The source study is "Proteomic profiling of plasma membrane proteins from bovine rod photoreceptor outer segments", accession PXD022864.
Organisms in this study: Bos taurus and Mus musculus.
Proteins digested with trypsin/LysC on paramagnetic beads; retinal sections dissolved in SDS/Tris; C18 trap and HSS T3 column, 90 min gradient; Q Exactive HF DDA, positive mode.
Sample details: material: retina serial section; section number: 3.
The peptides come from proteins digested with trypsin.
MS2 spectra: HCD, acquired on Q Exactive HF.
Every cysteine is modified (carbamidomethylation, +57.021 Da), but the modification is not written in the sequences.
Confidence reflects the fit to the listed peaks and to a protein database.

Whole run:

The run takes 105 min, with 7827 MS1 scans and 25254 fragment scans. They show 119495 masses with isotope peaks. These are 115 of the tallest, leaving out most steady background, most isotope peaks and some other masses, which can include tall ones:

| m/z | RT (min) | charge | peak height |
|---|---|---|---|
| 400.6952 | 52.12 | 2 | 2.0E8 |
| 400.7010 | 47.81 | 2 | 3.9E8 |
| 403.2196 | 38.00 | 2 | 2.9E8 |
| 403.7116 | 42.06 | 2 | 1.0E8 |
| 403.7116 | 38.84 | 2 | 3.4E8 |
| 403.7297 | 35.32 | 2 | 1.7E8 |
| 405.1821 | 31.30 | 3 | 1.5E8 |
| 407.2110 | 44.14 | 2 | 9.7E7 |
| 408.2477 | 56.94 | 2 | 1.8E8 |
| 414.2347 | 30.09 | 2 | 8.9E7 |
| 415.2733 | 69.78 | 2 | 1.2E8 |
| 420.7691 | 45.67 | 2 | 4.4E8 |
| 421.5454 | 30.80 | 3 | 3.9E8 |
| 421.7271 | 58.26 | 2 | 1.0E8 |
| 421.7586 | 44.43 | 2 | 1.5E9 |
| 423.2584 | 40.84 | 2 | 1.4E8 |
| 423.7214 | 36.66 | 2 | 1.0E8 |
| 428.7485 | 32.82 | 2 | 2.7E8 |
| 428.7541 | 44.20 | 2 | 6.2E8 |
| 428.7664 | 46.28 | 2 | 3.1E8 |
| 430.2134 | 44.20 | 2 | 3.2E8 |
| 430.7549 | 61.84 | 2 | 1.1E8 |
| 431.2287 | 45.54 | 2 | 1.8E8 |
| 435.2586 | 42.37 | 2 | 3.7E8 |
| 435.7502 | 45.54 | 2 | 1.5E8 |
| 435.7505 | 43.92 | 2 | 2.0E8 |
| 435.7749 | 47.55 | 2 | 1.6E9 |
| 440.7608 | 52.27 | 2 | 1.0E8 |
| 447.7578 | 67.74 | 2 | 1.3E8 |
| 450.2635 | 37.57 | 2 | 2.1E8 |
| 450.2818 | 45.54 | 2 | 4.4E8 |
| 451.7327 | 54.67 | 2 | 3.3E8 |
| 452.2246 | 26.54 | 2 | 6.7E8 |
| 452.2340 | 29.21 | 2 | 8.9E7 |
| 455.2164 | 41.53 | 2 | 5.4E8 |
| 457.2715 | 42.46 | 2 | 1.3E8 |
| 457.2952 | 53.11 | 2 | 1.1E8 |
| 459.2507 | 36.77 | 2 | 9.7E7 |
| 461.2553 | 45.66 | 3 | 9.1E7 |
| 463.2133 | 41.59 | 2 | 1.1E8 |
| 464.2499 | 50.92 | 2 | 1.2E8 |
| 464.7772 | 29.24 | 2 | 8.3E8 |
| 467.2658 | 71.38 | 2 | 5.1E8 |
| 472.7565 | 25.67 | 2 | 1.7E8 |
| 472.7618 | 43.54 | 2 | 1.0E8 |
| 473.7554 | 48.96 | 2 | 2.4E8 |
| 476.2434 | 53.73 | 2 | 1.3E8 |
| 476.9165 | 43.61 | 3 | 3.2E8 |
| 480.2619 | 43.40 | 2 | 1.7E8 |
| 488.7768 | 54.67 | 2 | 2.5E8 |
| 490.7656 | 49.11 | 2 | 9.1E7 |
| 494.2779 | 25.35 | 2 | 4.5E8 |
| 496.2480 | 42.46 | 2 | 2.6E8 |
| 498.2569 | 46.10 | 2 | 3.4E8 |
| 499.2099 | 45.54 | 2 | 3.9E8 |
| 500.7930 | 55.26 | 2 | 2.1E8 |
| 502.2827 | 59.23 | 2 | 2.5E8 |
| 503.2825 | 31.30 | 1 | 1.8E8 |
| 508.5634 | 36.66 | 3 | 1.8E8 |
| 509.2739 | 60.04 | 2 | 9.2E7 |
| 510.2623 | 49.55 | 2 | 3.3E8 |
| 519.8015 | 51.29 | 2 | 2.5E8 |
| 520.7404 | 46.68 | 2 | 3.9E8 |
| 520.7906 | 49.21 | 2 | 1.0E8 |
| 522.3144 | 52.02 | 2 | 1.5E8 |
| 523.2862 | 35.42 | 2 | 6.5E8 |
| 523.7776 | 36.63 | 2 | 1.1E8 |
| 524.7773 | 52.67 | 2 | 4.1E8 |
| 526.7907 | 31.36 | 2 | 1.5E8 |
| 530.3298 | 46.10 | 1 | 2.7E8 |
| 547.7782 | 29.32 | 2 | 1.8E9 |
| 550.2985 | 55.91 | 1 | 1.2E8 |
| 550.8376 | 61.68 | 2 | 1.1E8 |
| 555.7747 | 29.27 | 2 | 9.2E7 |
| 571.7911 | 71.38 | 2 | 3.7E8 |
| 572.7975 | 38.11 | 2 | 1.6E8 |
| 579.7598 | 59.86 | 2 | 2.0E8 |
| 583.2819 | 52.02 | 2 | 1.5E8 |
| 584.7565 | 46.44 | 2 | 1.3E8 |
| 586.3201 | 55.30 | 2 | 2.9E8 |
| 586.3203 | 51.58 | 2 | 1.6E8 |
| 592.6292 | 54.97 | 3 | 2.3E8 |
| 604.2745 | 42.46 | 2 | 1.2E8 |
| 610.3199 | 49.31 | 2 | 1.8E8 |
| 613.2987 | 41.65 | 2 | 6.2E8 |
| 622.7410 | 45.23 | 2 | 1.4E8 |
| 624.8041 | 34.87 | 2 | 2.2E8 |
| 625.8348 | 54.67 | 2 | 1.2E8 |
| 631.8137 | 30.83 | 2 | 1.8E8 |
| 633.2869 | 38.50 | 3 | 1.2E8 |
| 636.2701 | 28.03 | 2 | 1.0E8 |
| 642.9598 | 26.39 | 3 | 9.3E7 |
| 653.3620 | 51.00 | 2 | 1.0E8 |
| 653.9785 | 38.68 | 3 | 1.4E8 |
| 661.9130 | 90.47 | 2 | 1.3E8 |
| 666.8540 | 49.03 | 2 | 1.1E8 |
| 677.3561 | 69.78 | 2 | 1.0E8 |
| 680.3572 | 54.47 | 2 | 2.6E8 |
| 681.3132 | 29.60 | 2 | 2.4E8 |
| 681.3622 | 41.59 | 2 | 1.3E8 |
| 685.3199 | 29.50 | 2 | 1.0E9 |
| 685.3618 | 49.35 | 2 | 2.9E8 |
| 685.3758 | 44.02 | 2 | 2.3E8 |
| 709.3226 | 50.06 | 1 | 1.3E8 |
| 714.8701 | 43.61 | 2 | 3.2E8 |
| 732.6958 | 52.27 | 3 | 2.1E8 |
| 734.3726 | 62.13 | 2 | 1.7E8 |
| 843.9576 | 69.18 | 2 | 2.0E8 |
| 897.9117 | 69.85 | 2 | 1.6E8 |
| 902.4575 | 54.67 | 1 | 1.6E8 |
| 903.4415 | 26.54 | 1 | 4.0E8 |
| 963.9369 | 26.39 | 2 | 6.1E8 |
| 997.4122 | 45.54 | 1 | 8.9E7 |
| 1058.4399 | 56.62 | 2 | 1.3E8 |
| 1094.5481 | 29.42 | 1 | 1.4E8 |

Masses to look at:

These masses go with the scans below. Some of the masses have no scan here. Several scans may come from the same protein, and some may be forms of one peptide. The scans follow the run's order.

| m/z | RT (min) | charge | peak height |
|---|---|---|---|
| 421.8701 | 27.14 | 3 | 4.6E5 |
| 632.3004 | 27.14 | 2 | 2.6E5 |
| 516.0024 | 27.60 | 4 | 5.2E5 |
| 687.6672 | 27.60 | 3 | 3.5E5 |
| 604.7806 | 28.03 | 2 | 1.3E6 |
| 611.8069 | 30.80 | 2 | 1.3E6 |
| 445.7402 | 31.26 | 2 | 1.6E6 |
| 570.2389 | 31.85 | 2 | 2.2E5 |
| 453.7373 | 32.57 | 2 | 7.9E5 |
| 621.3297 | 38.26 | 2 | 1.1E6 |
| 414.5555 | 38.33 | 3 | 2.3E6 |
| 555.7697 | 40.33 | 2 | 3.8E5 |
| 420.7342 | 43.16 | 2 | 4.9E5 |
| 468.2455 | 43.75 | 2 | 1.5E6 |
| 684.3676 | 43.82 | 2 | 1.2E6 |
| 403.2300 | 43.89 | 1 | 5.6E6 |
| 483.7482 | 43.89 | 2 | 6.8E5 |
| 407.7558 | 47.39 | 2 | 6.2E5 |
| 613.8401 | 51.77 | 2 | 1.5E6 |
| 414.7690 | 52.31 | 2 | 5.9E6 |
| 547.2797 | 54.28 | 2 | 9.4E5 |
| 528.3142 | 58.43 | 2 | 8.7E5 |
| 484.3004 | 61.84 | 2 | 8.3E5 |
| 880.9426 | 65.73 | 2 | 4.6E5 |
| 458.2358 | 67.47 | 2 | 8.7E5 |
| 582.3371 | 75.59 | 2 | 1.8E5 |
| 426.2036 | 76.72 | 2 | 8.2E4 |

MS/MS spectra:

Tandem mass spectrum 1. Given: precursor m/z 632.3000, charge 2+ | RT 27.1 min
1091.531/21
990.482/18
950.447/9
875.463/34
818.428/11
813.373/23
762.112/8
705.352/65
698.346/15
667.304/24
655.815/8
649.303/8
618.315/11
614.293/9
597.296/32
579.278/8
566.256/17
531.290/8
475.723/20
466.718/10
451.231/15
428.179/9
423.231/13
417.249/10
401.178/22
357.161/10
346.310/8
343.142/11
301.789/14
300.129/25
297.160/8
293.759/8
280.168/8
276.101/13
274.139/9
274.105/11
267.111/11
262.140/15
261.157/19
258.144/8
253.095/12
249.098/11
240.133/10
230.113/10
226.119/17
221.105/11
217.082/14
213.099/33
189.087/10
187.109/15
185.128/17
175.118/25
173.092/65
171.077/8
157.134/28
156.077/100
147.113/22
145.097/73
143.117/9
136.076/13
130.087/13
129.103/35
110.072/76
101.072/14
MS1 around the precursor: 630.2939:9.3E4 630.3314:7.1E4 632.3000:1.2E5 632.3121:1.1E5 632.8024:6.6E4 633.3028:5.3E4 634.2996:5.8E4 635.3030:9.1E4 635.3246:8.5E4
Possible identities:
#1 ALEHDTPVTSGH (secure, 99%)
What each peak is: 110.072 immonium H; 156.077 y1; 157.134 a2; 185.128 b2; 213.099 y2; 300.129 y3; 401.178 y4; 423.231 a4; 451.231 b4; 466.718 y9-H2O^2; 475.723 y9^2; 566.256 b5; 597.296 y6; 667.304 b6; 698.346 y7; 813.373 y8

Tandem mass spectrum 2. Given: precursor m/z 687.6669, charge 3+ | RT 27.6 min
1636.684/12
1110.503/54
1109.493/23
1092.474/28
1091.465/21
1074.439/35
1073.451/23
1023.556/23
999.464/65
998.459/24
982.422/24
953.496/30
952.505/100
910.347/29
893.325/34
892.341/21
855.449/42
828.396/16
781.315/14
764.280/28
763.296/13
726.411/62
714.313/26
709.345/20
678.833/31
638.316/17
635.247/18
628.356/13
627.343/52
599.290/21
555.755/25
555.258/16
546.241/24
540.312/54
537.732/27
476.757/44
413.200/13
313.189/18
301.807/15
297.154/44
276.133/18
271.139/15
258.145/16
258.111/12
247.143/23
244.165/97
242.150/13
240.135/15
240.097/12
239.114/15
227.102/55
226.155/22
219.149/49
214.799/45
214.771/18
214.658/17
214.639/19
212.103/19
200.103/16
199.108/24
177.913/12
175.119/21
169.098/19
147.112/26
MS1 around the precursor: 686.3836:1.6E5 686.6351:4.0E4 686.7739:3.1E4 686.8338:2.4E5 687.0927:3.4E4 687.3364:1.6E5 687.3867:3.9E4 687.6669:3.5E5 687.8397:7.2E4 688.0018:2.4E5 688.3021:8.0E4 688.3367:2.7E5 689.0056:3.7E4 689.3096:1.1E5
Possible identities:
#1 QEQHEEEKAPEVSPAQPK (secure, 99%)
What each peak is: 147.112 y1; 169.098 int(AP); 199.108 int(PE-CO); 200.103 int(AQ); 226.155 y2-H2O; 227.102 int(PE); 240.097 b2-H2O; 240.135 int(EK-H2O); 244.165 y2; 258.111 b2; 258.145 int(EK); 297.154 int(PAQ); 413.200 int(PEVS); 476.757 y9^2; 540.312 y5; 546.241 b9-H2O^2; 627.343 y6; 635.247 b5-NH3; 726.411 y7; 763.296 b6-H2O; 764.280 b6-NH3; 781.315 b6; 855.449 y8; 892.341 b7-H2O; 893.325 b7-NH3; 910.347 b7; 952.505 y9; 1023.556 y10; 1091.465 b9-H2O; 1092.474 b9-NH3; 1109.493 b9

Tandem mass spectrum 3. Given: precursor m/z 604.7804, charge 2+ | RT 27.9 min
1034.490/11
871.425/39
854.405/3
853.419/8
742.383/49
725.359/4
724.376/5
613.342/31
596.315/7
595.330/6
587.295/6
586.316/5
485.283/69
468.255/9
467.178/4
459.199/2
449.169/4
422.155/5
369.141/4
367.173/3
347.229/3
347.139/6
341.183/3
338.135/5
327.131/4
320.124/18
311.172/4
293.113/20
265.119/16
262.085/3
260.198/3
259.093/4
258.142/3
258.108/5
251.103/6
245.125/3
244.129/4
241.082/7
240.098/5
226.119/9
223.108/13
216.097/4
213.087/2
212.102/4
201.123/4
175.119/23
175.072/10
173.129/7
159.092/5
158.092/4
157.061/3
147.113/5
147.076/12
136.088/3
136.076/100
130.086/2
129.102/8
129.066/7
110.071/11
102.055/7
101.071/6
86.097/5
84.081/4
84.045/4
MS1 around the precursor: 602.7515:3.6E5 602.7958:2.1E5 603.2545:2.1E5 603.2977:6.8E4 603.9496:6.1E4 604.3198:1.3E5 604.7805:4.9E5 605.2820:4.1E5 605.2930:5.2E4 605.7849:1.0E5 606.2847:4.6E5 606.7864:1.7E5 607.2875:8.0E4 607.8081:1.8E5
Possible identities:
#1 SSYEEQPNVR (secure, 99%)
What each peak is: 84.045 immonium E-H2O; 101.071 immonium Q; 102.055 immonium E; 136.076 immonium Y; 147.076 a2; 157.061 b2-H2O; 158.092 y1-NH3; 175.072 b2; 175.119 y1; 212.102 int(PN); 223.108 int(SY-CO); 226.119 int(QP); 240.098 int(EQ-H2O); 241.082 int(EE-H2O); 251.103 int(SY); 258.108 int(EQ); 259.093 int(EE); 265.119 int(YE-CO); 293.113 int(YE); 311.172 int(PNV); 320.124 b3-H2O; 338.135 b3; 422.155 int(YEE); 449.169 b4-H2O; 467.178 b4; 468.255 y4-NH3; 485.283 y4; 596.315 y5-NH3; 613.342 y5; 724.376 y6-H2O; 725.359 y6-NH3; 742.383 y6; 853.419 y7-H2O; 854.405 y7-NH3; 871.425 y7; 1034.490 y8

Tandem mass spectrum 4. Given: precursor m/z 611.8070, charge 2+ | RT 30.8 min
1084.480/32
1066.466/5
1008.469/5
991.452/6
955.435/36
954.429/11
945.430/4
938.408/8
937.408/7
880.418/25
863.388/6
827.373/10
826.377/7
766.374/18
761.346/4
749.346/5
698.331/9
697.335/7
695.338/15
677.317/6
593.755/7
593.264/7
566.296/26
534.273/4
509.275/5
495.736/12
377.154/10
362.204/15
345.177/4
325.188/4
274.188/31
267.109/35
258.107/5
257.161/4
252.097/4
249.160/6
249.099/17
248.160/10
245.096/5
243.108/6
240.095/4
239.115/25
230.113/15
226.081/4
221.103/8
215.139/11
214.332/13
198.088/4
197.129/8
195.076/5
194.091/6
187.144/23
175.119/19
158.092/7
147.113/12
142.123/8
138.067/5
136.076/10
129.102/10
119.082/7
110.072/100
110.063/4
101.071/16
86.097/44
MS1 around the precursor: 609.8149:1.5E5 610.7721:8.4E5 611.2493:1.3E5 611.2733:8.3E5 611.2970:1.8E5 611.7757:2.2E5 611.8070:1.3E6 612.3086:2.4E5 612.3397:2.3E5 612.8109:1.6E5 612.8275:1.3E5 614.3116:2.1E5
Possible identities:
#1 ITQNAEGFNTK (secure, 99%)
What each peak is: 86.097 immonium L/I; 101.071 immonium Q; 129.102 y1-H2O; 147.113 y1; 187.144 a2; 197.129 b2-H2O; 215.139 b2; 248.160 y2; 258.107 int(AEG); 325.188 b3-H2O; 345.177 y3-NH3; 362.204 y3; 495.736 y9-H2O^2; 509.275 y4; 566.296 y5; 695.338 y6; 749.346 y7-NH3; 766.374 y7; 863.388 y8-NH3; 880.418 y8; 991.452 y9-NH3; 1008.469 y9

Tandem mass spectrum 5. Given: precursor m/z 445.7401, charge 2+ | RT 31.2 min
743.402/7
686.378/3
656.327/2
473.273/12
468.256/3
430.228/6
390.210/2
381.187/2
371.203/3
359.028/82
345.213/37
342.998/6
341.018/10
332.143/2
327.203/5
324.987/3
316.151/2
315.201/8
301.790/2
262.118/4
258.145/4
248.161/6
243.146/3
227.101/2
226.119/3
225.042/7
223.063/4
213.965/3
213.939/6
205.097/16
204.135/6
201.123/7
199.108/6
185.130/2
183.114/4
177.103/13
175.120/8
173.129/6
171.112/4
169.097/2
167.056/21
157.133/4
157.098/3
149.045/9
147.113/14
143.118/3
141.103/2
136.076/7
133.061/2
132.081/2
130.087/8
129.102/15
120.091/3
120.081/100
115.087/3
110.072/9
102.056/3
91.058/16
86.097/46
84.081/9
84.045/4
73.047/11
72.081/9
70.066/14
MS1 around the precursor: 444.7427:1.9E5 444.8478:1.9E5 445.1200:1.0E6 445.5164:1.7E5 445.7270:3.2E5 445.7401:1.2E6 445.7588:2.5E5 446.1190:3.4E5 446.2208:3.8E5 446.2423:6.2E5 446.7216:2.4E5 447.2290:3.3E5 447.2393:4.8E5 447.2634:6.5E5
Possible identities:
#1 FGGGVGAPTK (secure, 99%)
What each peak is: 70.066 immonium P; 72.081 immonium V; 84.081 immonium K-NH3; 120.081 immonium F; 129.102 y1-H2O; 130.087 y1-NH3; 147.113 y1; 177.103 a2; 205.097 b2; 226.119 int(GAP); 248.161 y2; 262.118 b3; 327.203 y3-H2O; 345.213 y3; 473.273 y5; 686.378 y8; 743.402 y9

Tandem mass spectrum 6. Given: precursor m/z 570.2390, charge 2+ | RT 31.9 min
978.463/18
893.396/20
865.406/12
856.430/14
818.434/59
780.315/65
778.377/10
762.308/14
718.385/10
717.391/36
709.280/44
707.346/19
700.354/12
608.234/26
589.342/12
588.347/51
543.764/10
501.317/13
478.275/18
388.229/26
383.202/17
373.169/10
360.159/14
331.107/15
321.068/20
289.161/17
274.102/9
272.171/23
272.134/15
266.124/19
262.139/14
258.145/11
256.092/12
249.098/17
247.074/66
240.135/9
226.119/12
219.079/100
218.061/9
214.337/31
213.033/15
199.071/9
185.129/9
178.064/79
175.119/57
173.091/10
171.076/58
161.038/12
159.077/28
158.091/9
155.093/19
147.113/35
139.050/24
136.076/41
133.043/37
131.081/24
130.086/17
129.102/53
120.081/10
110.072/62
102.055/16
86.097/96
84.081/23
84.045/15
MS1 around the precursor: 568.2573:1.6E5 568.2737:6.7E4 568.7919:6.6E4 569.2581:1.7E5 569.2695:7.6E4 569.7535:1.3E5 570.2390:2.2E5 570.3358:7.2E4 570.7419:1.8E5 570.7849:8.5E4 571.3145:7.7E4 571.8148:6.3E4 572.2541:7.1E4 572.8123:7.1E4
Possible identities:
#1 DMIATGCEDK (secure, 99%)
What each peak is: 84.045 immonium E-H2O; 84.081 immonium K-NH3; 86.097 immonium L/I; 102.055 immonium E; 129.102 y1-H2O; 130.086 y1-NH3; 133.043 immonium C(cam); 147.113 y1; 219.079 a2; 247.074 b2; 262.139 y2; 360.159 b3; 373.169 y3-H2O; 608.234 y5; 709.280 y6; 762.308 y7-H2O; 780.315 y7; 893.396 y8

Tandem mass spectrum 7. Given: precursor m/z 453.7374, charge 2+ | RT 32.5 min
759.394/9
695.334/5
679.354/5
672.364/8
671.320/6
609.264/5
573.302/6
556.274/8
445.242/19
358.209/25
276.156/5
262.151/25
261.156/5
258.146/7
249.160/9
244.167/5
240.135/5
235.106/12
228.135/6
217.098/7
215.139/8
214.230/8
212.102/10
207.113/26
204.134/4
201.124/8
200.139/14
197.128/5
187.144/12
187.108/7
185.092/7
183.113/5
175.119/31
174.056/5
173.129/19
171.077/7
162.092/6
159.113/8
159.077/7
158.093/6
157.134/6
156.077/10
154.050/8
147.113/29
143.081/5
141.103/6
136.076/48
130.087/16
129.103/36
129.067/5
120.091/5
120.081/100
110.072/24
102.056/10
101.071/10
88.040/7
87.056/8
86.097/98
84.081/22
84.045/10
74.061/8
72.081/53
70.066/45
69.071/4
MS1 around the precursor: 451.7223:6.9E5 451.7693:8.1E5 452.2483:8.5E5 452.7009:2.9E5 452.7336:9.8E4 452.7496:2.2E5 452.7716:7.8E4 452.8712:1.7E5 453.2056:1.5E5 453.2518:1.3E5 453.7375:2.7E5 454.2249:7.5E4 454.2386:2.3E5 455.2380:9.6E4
Possible identities:
#1 FSVQSPNK (secure, 99%)
What each peak is: 70.066 immonium P; 72.081 immonium V; 84.045 immonium Q-NH3; 84.081 immonium K-NH3; 87.056 immonium N; 101.071 immonium Q; 120.081 immonium F; 129.103 y1-H2O; 130.087 y1-NH3; 147.113 y1; 207.113 a2; 217.098 b2-H2O; 235.106 b2; 261.156 y2; 358.209 y3; 445.242 y4; 556.274 y5-NH3; 573.302 y5; 672.364 y6; 759.394 y7

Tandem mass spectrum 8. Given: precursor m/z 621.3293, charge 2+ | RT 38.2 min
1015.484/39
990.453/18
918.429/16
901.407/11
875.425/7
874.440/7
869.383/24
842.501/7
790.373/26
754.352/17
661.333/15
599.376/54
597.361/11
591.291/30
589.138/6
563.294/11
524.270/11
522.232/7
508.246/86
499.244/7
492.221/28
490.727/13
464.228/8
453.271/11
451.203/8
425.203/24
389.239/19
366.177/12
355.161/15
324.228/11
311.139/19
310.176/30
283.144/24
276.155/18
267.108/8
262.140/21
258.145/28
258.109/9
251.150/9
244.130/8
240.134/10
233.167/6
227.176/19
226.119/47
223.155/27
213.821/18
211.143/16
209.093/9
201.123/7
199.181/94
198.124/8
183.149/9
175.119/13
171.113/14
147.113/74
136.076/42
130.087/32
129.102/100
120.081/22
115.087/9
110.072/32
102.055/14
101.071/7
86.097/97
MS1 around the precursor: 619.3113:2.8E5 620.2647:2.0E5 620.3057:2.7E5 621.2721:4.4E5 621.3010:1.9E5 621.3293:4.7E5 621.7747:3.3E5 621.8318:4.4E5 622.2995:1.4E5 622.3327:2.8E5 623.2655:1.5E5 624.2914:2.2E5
Possible identities:
#1 LLPQEHVYDK (secure, 99%)
What each peak is: 86.097 immonium L/I; 101.071 immonium Q; 102.055 immonium E; 110.072 immonium H; 129.102 y1-H2O; 130.087 y1-NH3; 136.076 immonium Y; 147.113 y1; 183.149 int(LP-CO); 198.124 int(PQ-CO); 199.181 a2; 211.143 int(LP); 226.119 int(PQ); 227.176 b2; 244.130 y2-H2O; 258.109 int(QE); 262.140 y2; 267.108 int(EH); 324.228 b3; 355.161 int(PQE); 366.177 int(EHV); 425.203 y3; 451.203 y7-NH3^2; 492.221 int(PQEH); 499.244 y8-H2O^2; 508.246 y8^2; 524.270 y4; 591.291 int(PQEHV); 661.333 y5; 754.352 int(PQEHVY); 790.373 y6; 901.407 y7-NH3; 918.429 y7; 1015.484 y8

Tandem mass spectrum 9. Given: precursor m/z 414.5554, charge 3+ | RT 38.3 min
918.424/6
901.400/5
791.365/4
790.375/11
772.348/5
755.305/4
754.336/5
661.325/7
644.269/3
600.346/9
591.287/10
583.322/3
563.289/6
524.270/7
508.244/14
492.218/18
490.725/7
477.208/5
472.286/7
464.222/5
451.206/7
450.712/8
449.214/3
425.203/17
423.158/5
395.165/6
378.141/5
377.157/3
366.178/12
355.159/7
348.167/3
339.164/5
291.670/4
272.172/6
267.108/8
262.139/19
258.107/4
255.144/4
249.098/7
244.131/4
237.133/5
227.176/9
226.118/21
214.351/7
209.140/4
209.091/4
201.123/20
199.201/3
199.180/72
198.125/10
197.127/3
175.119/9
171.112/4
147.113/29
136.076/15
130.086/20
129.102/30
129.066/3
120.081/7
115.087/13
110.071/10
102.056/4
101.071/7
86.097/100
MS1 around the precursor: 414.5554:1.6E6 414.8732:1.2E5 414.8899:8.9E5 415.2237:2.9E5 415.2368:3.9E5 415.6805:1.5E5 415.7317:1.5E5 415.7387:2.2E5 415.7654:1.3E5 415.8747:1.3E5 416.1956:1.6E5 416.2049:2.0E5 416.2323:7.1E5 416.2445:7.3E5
The same neutral mass as scan 8, in a different charge state and at about the same time. Recurring here: scan 8's y1, y2, y3, y4, y5, y6, y7 and y8^2.
Possible identities:
#1 LLPQEHVYDK (secure, 99%)
What each peak is: 86.097 immonium L/I; 101.071 immonium Q; 102.056 immonium E; 110.071 immonium H; 129.102 y1-H2O; 130.086 y1-NH3; 136.076 immonium Y; 147.113 y1; 198.125 int(PQ-CO); 199.180 a2; 209.140 int(HV-CO); 226.118 int(PQ); 227.176 b2; 237.133 int(HV); 244.131 y2-H2O; 249.098 int(EH-H2O); 258.107 int(QE); 262.139 y2; 267.108 int(EH); 339.164 y8^3; 348.167 int(EHV-H2O); 355.159 int(PQE); 366.178 int(EHV); 377.157 int(QEH-H2O); 395.165 int(QEH); 425.203 y3; 450.712 y7-H2O^2; 451.206 y7-NH3^2; 492.218 int(PQEH); 508.244 y8^2; 524.270 y4; 591.287 int(PQEHV); 661.325 y5; 790.375 y6; 901.400 y7-NH3; 918.424 y7

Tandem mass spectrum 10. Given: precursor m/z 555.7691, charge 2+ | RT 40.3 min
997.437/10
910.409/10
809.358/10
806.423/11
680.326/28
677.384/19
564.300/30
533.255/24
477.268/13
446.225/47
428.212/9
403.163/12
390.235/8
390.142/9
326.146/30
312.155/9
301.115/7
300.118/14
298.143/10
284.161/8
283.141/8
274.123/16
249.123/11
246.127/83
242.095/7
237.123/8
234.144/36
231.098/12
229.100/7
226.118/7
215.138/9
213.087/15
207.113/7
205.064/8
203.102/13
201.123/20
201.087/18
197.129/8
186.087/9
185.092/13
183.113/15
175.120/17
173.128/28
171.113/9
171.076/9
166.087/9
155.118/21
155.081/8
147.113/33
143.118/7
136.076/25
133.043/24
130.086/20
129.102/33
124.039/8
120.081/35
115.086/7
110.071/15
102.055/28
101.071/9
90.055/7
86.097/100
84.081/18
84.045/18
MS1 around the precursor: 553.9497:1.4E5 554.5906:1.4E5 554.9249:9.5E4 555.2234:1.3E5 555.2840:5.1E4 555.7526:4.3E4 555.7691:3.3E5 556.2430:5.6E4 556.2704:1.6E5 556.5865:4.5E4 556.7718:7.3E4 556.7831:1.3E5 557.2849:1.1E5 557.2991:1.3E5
Possible identities:
#1 LSTEFSPDSK (secure, 99%)
What each peak is: 84.045 immonium E-H2O; 84.081 immonium K-NH3; 86.097 immonium L/I; 102.055 immonium E; 120.081 immonium F; 129.102 y1-H2O; 130.086 y1-NH3; 147.113 y1; 173.128 a2; 183.113 b2-H2O; 201.123 b2; 234.144 y2; 284.161 b3-H2O; 300.118 int(SPD); 428.212 y4-H2O; 446.225 y4; 533.255 y5; 680.326 y6; 809.358 y7; 910.409 y8; 997.437 y9

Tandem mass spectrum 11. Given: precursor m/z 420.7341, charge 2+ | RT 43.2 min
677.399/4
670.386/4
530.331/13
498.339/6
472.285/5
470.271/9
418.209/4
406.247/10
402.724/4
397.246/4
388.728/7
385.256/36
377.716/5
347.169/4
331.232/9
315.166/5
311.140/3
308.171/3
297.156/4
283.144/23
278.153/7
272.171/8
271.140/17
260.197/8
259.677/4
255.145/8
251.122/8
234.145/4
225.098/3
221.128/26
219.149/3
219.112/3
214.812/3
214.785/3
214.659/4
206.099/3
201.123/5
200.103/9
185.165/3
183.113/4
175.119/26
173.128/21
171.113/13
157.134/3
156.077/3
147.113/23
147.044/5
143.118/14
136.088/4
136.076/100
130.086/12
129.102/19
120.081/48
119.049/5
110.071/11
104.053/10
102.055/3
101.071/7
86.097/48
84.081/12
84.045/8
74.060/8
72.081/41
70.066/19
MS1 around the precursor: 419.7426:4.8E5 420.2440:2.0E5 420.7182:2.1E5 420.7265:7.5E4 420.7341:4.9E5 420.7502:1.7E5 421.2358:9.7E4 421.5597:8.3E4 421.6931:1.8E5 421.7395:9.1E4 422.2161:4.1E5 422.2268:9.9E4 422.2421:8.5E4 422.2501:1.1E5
Possible identities:
#1 YFAQALK (probable, 90%)
What each peak is: 84.045 immonium Q-NH3; 84.081 immonium K-NH3; 86.097 immonium L/I; 101.071 immonium Q; 120.081 immonium F; 129.102 y1-H2O; 130.086 y1-NH3; 136.076 immonium Y; 147.113 y1; 260.197 y2; 271.140 int(AQA); 283.144 a2; 311.140 b2; 331.232 y3; 347.169 int(FAQ); 418.209 int(FAQA); 530.331 y5; 677.399 y6

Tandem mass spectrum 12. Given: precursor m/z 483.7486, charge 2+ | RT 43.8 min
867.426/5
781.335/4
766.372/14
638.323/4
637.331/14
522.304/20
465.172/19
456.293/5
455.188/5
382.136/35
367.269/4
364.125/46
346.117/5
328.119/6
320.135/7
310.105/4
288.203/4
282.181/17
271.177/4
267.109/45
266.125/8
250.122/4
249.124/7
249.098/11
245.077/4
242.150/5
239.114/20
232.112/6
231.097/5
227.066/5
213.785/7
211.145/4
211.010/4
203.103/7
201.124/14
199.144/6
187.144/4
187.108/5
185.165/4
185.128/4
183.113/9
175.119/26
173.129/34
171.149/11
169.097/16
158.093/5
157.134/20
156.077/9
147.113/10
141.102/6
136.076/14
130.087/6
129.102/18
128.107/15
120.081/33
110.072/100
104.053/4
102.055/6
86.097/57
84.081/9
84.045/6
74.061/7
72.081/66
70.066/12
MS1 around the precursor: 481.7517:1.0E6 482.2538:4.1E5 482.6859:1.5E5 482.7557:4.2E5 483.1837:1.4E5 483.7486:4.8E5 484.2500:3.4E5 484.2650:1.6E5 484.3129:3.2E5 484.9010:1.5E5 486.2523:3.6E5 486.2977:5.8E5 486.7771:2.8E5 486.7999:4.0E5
Possible identities:
#1 VTEDSFIR (secure, 99%)
What each peak is: 72.081 immonium V; 74.061 immonium T; 84.045 immonium E-H2O; 86.097 immonium L/I; 102.055 immonium E; 120.081 immonium F; 158.093 y1-NH3; 173.129 a2; 175.119 y1; 183.113 b2-H2O; 201.124 b2; 271.177 y2-NH3; 288.203 y2; 522.304 y4; 637.331 y5; 766.372 y6; 867.426 y7

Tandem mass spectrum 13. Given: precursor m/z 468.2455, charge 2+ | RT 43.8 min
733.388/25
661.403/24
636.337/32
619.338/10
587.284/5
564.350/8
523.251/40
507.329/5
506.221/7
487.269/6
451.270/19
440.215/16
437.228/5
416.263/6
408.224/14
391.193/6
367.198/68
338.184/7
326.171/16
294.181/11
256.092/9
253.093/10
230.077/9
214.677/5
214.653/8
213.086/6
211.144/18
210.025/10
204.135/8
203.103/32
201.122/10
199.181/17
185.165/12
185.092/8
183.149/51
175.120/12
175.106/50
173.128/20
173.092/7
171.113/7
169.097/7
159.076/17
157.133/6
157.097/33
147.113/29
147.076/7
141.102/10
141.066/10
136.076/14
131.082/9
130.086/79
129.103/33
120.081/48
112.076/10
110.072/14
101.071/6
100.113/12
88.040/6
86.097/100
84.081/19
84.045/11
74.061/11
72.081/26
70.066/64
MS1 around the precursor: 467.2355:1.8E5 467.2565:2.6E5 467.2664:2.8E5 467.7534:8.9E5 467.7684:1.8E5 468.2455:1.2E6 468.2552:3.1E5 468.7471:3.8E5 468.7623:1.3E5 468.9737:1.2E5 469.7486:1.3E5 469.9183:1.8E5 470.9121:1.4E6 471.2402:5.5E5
Possible identities:
#1 TTPIDNFK (secure, 99%)
What each peak is: 70.066 immonium P; 74.061 a1; 84.081 immonium K-NH3; 86.097 immonium L/I; 88.040 immonium D; 120.081 immonium F; 129.103 y1-H2O; 130.086 y1-NH3; 147.113 y1; 175.106 a2; 183.149 int(PI-CO); 185.092 b2-H2O; 203.103 b2; 211.144 int(PI); 230.077 int(DN); 294.181 y2; 326.171 int(PID); 367.198 y6^2; 408.224 y3; 440.215 int(PIDN); 506.221 y4-NH3; 523.251 y4; 587.284 int(PIDNF); 636.337 y5; 733.388 y6

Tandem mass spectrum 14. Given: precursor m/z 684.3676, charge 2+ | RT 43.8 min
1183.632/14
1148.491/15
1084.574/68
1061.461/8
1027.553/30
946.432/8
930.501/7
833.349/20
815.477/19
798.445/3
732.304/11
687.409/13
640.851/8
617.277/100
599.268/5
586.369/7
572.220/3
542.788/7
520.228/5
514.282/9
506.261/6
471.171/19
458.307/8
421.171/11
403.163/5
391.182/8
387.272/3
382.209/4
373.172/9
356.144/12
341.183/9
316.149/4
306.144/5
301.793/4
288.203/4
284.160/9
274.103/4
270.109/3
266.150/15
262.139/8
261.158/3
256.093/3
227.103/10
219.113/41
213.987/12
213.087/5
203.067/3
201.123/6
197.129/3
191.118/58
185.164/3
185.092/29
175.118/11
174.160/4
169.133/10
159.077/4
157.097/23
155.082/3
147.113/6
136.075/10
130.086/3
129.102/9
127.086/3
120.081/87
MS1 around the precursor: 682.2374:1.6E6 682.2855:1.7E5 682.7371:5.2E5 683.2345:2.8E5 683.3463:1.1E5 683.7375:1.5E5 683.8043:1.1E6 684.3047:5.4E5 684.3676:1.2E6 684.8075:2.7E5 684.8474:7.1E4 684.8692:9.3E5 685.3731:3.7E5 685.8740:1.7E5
Possible identities:
#1 SPVGPDQTQAVIR (secure, 99%)
What each peak is: 157.097 a2; 175.118 y1; 185.092 b2; 266.150 b3-H2O; 270.109 int(GPD); 284.160 b3; 288.203 y2; 341.183 b4; 387.272 y3; 458.307 y4; 514.282 y9^2; 542.788 y10^2; 586.369 y5; 640.851 y12^2; 687.409 y6; 798.445 y7-NH3; 815.477 y7; 930.501 y8; 1027.553 y9; 1084.574 y10; 1183.632 y11

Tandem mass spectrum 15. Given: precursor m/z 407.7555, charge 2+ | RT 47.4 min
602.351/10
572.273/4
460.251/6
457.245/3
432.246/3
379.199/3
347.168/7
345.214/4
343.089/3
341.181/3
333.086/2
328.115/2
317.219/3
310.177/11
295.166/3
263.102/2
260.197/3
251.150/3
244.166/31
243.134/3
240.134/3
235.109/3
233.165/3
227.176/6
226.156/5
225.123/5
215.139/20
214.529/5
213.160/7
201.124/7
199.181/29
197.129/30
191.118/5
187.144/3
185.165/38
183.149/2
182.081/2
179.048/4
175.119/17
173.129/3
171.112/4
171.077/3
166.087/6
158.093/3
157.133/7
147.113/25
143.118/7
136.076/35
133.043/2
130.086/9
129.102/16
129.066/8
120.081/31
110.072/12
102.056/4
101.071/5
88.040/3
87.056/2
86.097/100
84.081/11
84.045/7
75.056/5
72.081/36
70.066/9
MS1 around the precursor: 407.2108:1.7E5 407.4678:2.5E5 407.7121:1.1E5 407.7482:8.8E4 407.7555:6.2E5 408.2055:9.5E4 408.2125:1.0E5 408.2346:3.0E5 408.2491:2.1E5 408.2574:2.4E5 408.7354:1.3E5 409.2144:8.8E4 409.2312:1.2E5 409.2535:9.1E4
Possible identities:
#1 VLGISTPK (probable, 90%)
#2 LVLSGTPK (outside chance, 5%)
What each peak is, taking the likeliest candidate: 70.066 immonium P; 72.081 immonium V; 84.081 immonium K-NH3; 86.097 immonium L/I; 129.102 y1-H2O; 130.086 y1-NH3; 143.118 int(LG-CO); 147.113 y1; 171.112 int(LG); 173.129 int(IS-CO); 185.165 a2; 201.124 int(IS); 213.160 b2; 226.156 y2-H2O; 244.166 y2; 345.214 y3; 432.246 y4; 602.351 y6

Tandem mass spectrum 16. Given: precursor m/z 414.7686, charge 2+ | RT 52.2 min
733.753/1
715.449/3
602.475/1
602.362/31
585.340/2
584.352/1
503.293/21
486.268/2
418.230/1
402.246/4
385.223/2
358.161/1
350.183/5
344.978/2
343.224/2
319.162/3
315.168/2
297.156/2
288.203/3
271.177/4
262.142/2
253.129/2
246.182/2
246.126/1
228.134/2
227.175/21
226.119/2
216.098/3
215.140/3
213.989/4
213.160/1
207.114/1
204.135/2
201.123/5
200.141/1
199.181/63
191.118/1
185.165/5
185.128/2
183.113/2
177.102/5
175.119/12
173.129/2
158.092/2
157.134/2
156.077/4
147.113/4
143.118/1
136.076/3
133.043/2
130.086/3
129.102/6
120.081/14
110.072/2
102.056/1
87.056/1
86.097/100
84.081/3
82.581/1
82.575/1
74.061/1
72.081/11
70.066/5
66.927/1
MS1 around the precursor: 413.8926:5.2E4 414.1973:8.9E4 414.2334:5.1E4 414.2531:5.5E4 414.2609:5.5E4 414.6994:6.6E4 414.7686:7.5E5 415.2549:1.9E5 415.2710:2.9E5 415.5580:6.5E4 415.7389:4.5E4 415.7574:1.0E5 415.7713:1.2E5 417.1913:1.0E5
Possible identities:
#1 LLVTNLR (secure, 99%)
What each peak is: 72.081 immonium V; 74.061 immonium T; 86.097 immonium L/I; 87.056 immonium N; 158.092 y1-NH3; 173.129 int(VT-CO); 175.119 y1; 183.113 int(VT-H2O); 185.165 int(LV-CO); 199.181 a2; 200.141 int(NL-CO); 201.123 int(VT); 213.160 int(LV); 216.098 int(TN); 227.175 b2; 228.134 int(NL); 271.177 y2-NH3; 288.203 y2; 297.156 int(VTN-H2O); 315.168 int(VTN); 385.223 y3-NH3; 402.246 y3; 486.268 y4-NH3; 503.293 y4; 584.352 y5-H2O; 585.340 y5-NH3; 602.362 y5; 715.449 y6

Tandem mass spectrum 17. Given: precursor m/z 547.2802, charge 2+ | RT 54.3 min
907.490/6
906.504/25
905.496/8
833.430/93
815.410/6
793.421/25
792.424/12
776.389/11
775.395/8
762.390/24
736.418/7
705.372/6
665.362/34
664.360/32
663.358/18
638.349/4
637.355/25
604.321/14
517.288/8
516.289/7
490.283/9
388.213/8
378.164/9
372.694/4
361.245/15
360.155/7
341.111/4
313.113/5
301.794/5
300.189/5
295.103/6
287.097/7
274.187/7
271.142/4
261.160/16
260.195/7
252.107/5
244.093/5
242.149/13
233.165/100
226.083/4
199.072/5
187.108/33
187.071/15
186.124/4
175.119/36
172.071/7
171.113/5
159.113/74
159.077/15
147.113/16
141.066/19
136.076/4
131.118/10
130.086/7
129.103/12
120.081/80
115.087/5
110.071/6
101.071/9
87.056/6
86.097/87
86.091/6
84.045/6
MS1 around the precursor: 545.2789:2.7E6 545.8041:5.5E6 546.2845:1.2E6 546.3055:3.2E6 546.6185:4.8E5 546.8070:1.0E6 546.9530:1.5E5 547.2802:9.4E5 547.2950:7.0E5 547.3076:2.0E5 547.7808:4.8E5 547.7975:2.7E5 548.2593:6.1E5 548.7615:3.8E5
Possible identities:
#1 ADGNVFETIK (secure, 99%)
What each peak is: 84.045 immonium E-H2O; 86.097 immonium L/I; 87.056 immonium N; 120.081 immonium F; 129.103 y1-H2O; 130.086 y1-NH3; 147.113 y1; 159.077 a2; 187.071 b2; 226.083 b3-H2O; 244.093 b3; 260.195 y2; 271.142 int(GNV); 287.097 int(DGN); 341.111 b4-NH3; 360.155 int(FET-H2O); 361.245 y3; 378.164 int(FET); 490.283 y4; 637.355 y5; 736.418 y6; 833.430 y7-NH3; 907.490 y8

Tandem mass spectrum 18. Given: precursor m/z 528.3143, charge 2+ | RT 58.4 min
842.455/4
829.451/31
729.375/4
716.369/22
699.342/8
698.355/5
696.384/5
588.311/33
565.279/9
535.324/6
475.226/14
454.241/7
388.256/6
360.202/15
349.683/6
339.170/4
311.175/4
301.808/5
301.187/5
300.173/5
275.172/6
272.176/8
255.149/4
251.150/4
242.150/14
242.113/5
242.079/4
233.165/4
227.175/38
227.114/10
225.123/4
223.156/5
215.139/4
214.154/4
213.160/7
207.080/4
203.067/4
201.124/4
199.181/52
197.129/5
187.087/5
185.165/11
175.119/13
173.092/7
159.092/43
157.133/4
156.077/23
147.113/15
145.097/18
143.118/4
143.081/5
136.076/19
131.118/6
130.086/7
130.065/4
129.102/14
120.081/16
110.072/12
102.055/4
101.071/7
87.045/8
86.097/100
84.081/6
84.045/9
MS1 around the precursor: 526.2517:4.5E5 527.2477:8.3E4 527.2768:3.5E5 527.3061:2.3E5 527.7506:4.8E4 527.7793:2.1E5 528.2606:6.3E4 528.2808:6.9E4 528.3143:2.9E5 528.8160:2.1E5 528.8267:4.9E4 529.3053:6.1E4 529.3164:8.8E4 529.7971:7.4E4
Possible identities: no reliable match

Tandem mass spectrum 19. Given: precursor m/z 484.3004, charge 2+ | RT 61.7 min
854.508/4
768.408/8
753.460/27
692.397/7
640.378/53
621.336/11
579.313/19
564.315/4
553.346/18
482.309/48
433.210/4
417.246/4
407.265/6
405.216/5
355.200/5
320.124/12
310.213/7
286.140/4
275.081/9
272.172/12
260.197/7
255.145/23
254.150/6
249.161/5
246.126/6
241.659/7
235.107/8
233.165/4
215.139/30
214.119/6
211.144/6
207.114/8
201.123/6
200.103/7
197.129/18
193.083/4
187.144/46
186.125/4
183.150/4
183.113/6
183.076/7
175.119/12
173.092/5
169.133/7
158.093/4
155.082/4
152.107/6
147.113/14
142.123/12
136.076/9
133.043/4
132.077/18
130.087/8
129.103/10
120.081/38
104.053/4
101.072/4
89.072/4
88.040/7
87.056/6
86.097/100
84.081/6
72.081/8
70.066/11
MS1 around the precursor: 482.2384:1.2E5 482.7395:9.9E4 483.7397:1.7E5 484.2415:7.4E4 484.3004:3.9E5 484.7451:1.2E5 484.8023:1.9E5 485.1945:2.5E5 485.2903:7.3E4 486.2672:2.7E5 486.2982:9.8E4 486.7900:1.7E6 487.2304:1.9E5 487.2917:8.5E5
Possible identities:
#1 LTISAPLPR (probable, 90%)
What each peak is: 70.066 immonium P; 86.097 immonium L/I; 158.093 y1-NH3; 175.119 y1; 183.113 int(IS-H2O); 183.150 int(PL-CO); 187.144 a2; 197.129 b2-H2O; 201.123 int(IS); 211.144 int(PL); 215.139 b2; 241.659 y4^2; 255.145 y2-NH3; 272.172 y2; 310.213 b3-H2O; 482.309 y4; 553.346 y5; 640.378 y6; 753.460 y7; 854.508 y8

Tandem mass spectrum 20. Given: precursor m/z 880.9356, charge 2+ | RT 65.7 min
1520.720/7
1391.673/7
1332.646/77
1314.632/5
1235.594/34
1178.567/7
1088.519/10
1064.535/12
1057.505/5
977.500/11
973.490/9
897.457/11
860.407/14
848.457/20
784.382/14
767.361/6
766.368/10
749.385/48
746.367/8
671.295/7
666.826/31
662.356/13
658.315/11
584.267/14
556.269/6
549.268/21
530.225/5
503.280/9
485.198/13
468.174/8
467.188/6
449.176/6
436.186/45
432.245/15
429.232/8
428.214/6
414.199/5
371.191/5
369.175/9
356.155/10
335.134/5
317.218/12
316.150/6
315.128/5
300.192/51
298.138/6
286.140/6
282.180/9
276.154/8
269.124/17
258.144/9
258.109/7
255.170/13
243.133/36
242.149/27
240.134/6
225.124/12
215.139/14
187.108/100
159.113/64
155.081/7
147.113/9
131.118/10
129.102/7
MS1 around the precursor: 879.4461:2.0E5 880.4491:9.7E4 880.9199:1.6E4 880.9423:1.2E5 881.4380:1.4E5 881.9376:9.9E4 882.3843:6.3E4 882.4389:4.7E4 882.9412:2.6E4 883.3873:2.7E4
Possible identities:
#1 SVLEPGNSEVSLICEK (probable, 90%)
What each peak is: 129.102 y1-H2O; 147.113 y1; 155.081 int(PG); 159.113 a2; 187.108 b2; 215.139 int(LE-CO); 225.124 int(LE-H2O); 243.133 int(LE); 258.144 y2-H2O; 269.124 int(PGN); 276.154 y2; 282.180 b3-H2O; 298.138 int(SEV-H2O); 300.192 b3; 316.150 int(SEV); 356.155 int(PGNS); 429.232 b4; 436.186 y3; 485.198 int(PGNSE); 549.268 y4; 584.267 int(PGNSEV); 658.315 y12-NH3^2; 662.356 y5; 666.826 y12^2; 749.385 y6; 766.368 b8-H2O; 767.361 b8-NH3; 784.382 b8; 848.457 y7; 977.500 y8; 1064.535 y9; 1178.567 y10; 1235.594 y11; 1314.632 y12-H2O; 1332.646 y12

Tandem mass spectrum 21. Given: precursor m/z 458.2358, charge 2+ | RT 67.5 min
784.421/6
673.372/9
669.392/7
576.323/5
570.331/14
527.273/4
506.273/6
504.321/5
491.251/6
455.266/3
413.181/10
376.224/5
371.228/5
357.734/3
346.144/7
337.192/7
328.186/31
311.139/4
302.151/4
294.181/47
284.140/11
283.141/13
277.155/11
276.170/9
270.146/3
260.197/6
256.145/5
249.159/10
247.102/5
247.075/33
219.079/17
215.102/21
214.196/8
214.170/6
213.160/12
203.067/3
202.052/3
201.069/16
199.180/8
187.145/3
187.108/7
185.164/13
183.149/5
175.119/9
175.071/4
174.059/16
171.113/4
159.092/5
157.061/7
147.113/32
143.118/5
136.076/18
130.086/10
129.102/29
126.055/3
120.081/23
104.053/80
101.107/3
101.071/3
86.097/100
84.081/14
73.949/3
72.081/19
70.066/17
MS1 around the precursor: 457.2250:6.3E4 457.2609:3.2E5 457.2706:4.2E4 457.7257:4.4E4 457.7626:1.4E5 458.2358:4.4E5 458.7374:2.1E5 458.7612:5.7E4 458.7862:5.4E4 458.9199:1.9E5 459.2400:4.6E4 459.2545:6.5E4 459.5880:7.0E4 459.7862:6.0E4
Possible identities:
#1 MDVLYFK (secure, 99%)
What each peak is: 72.081 immonium V; 84.081 immonium K-NH3; 86.097 immonium L/I; 101.107 immonium K; 104.053 immonium M; 120.081 immonium F; 129.102 y1-H2O; 130.086 y1-NH3; 136.076 immonium Y; 147.113 y1; 185.164 int(VL-CO); 187.108 int(DV-CO); 213.160 int(VL); 215.102 int(DV); 219.079 a2; 247.075 b2; 276.170 y2-H2O; 277.155 y2-NH3; 283.141 int(YF-CO); 294.181 y2; 311.139 int(YF); 328.186 int(DVL); 346.144 b3; 376.224 int(VLY); 491.251 int(DVLY); 570.331 y4; 669.392 y5; 784.421 y6

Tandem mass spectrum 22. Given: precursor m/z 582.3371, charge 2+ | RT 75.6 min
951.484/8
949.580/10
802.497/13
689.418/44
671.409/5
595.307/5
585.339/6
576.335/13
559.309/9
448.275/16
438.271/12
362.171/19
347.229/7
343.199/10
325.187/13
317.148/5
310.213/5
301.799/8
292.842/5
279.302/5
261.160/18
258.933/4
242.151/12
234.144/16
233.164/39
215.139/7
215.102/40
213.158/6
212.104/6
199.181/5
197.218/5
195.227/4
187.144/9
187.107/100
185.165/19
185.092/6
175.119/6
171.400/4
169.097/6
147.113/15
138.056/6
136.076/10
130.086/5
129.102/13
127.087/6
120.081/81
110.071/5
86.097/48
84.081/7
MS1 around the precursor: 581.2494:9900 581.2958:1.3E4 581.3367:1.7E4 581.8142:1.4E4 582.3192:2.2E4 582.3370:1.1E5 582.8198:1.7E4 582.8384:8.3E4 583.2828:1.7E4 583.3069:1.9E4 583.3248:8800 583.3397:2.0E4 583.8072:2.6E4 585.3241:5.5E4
Possible identities:
#1 DVFIIQTISK (secure, 99%)
What each peak is: 84.081 immonium K-NH3; 86.097 immonium L/I; 120.081 immonium F; 129.102 y1-H2O; 130.086 y1-NH3; 147.113 y1; 187.107 a2; 187.144 int(TI-CO); 215.102 b2; 215.139 int(TI); 233.164 int(FI-CO); 234.144 y2; 242.151 int(IQ); 261.160 int(FI); 325.187 int(IQT-H2O); 343.199 int(IQT); 347.229 y3; 362.171 b3; 448.275 y4; 559.309 y5-NH3; 576.335 y5; 671.409 y6-H2O; 689.418 y6; 802.497 y7; 949.580 y8

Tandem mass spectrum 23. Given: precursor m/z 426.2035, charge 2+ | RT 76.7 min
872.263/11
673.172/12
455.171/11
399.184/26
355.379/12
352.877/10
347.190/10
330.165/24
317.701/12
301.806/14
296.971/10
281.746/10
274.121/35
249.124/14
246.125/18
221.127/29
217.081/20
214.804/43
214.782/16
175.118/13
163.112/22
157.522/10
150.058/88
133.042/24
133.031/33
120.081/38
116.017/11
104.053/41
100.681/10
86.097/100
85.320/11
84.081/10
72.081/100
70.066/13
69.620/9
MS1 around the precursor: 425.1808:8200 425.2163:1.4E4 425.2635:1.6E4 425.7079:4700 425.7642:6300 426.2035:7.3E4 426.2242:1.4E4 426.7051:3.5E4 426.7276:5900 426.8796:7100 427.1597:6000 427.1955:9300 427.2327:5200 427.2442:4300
Possible identities: unassigned

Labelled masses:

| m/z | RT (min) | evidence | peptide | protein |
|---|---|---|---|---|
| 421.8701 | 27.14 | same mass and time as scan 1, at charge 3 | ALEHDTPVTSGH | Atp8a2 |
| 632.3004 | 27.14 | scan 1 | ALEHDTPVTSGH | Atp8a2 |
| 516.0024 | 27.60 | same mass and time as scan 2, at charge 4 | QEQHEEEKAPEVSPAQPK | Prrc2c |
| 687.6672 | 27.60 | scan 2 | QEQHEEEKAPEVSPAQPK | Prrc2c |
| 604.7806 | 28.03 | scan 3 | SSYEEQPNVR | Tmem231 |
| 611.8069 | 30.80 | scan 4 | ITQNAEGFNTK | Atp8a2 |
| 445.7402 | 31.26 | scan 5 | FGGGVGAPTK | Wdr17 |
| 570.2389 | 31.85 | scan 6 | DMIATGCEDK | Wdr17 |
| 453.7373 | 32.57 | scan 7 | FSVQSPNK | Wdr17 |
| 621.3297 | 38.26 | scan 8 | LLPQEHVYDK | Bbs5 |
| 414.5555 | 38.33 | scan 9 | LLPQEHVYDK | Bbs5 |
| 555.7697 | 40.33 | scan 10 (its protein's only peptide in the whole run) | LSTEFSPDSK | Spata7 (rests on one peptide) |
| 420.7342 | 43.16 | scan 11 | YFAQALK | Emc2 |
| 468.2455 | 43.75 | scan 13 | TTPIDNFK | Wdr17 |
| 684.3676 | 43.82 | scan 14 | SPVGPDQTQAVIR | Plcxd2 |
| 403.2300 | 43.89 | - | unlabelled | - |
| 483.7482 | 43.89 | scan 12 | VTEDSFIR | Pde12 |
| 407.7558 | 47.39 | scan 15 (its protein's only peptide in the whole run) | VLGISTPK | Srp54c (rests on one peptide) |
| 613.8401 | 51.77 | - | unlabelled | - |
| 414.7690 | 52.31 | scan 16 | LLVTNLR | Bbs5 |
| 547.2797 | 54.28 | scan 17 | ADGNVFETIK | Wdr17 |
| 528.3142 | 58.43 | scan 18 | unlabelled | - |
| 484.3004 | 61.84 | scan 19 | LTISAPLPR | - |
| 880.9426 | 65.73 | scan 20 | SVLEPGNSEVSLICEK | RO60 |
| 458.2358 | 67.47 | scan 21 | MDVLYFK | Tmem231 |
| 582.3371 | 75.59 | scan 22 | DVFIIQTISK | Prpsap2 |
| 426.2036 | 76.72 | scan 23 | unlabelled | - |

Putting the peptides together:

- Scans 1 and 4: 2 peptides of Phospholipid-transporting ATPase IB (Atp8a2, P98200). These scans cover residues 909-919 and 942-953 of its 1148 residues.
- Scans 3 and 21: 2 peptides of Transmembrane protein 231 (Tmem231, Q3U284). These scans cover residues 53-62 and 115-121 of its 315 residues.
- Scans 5, 6, 7, 13 and 17: 5 peptides of WD repeat domain 17 (Wdr17, E9Q271). These scans cover residues 302-309, 329-336, 535-544, 806-815 and 1091-1100 of its 1322 residues.
- Scans 8, 9 and 16: 2 peptides of BBSome complex member BBS5 (Bbs5, Q9CZQ9). These scans cover residues 50-56 and 154-163 of its 341 residues.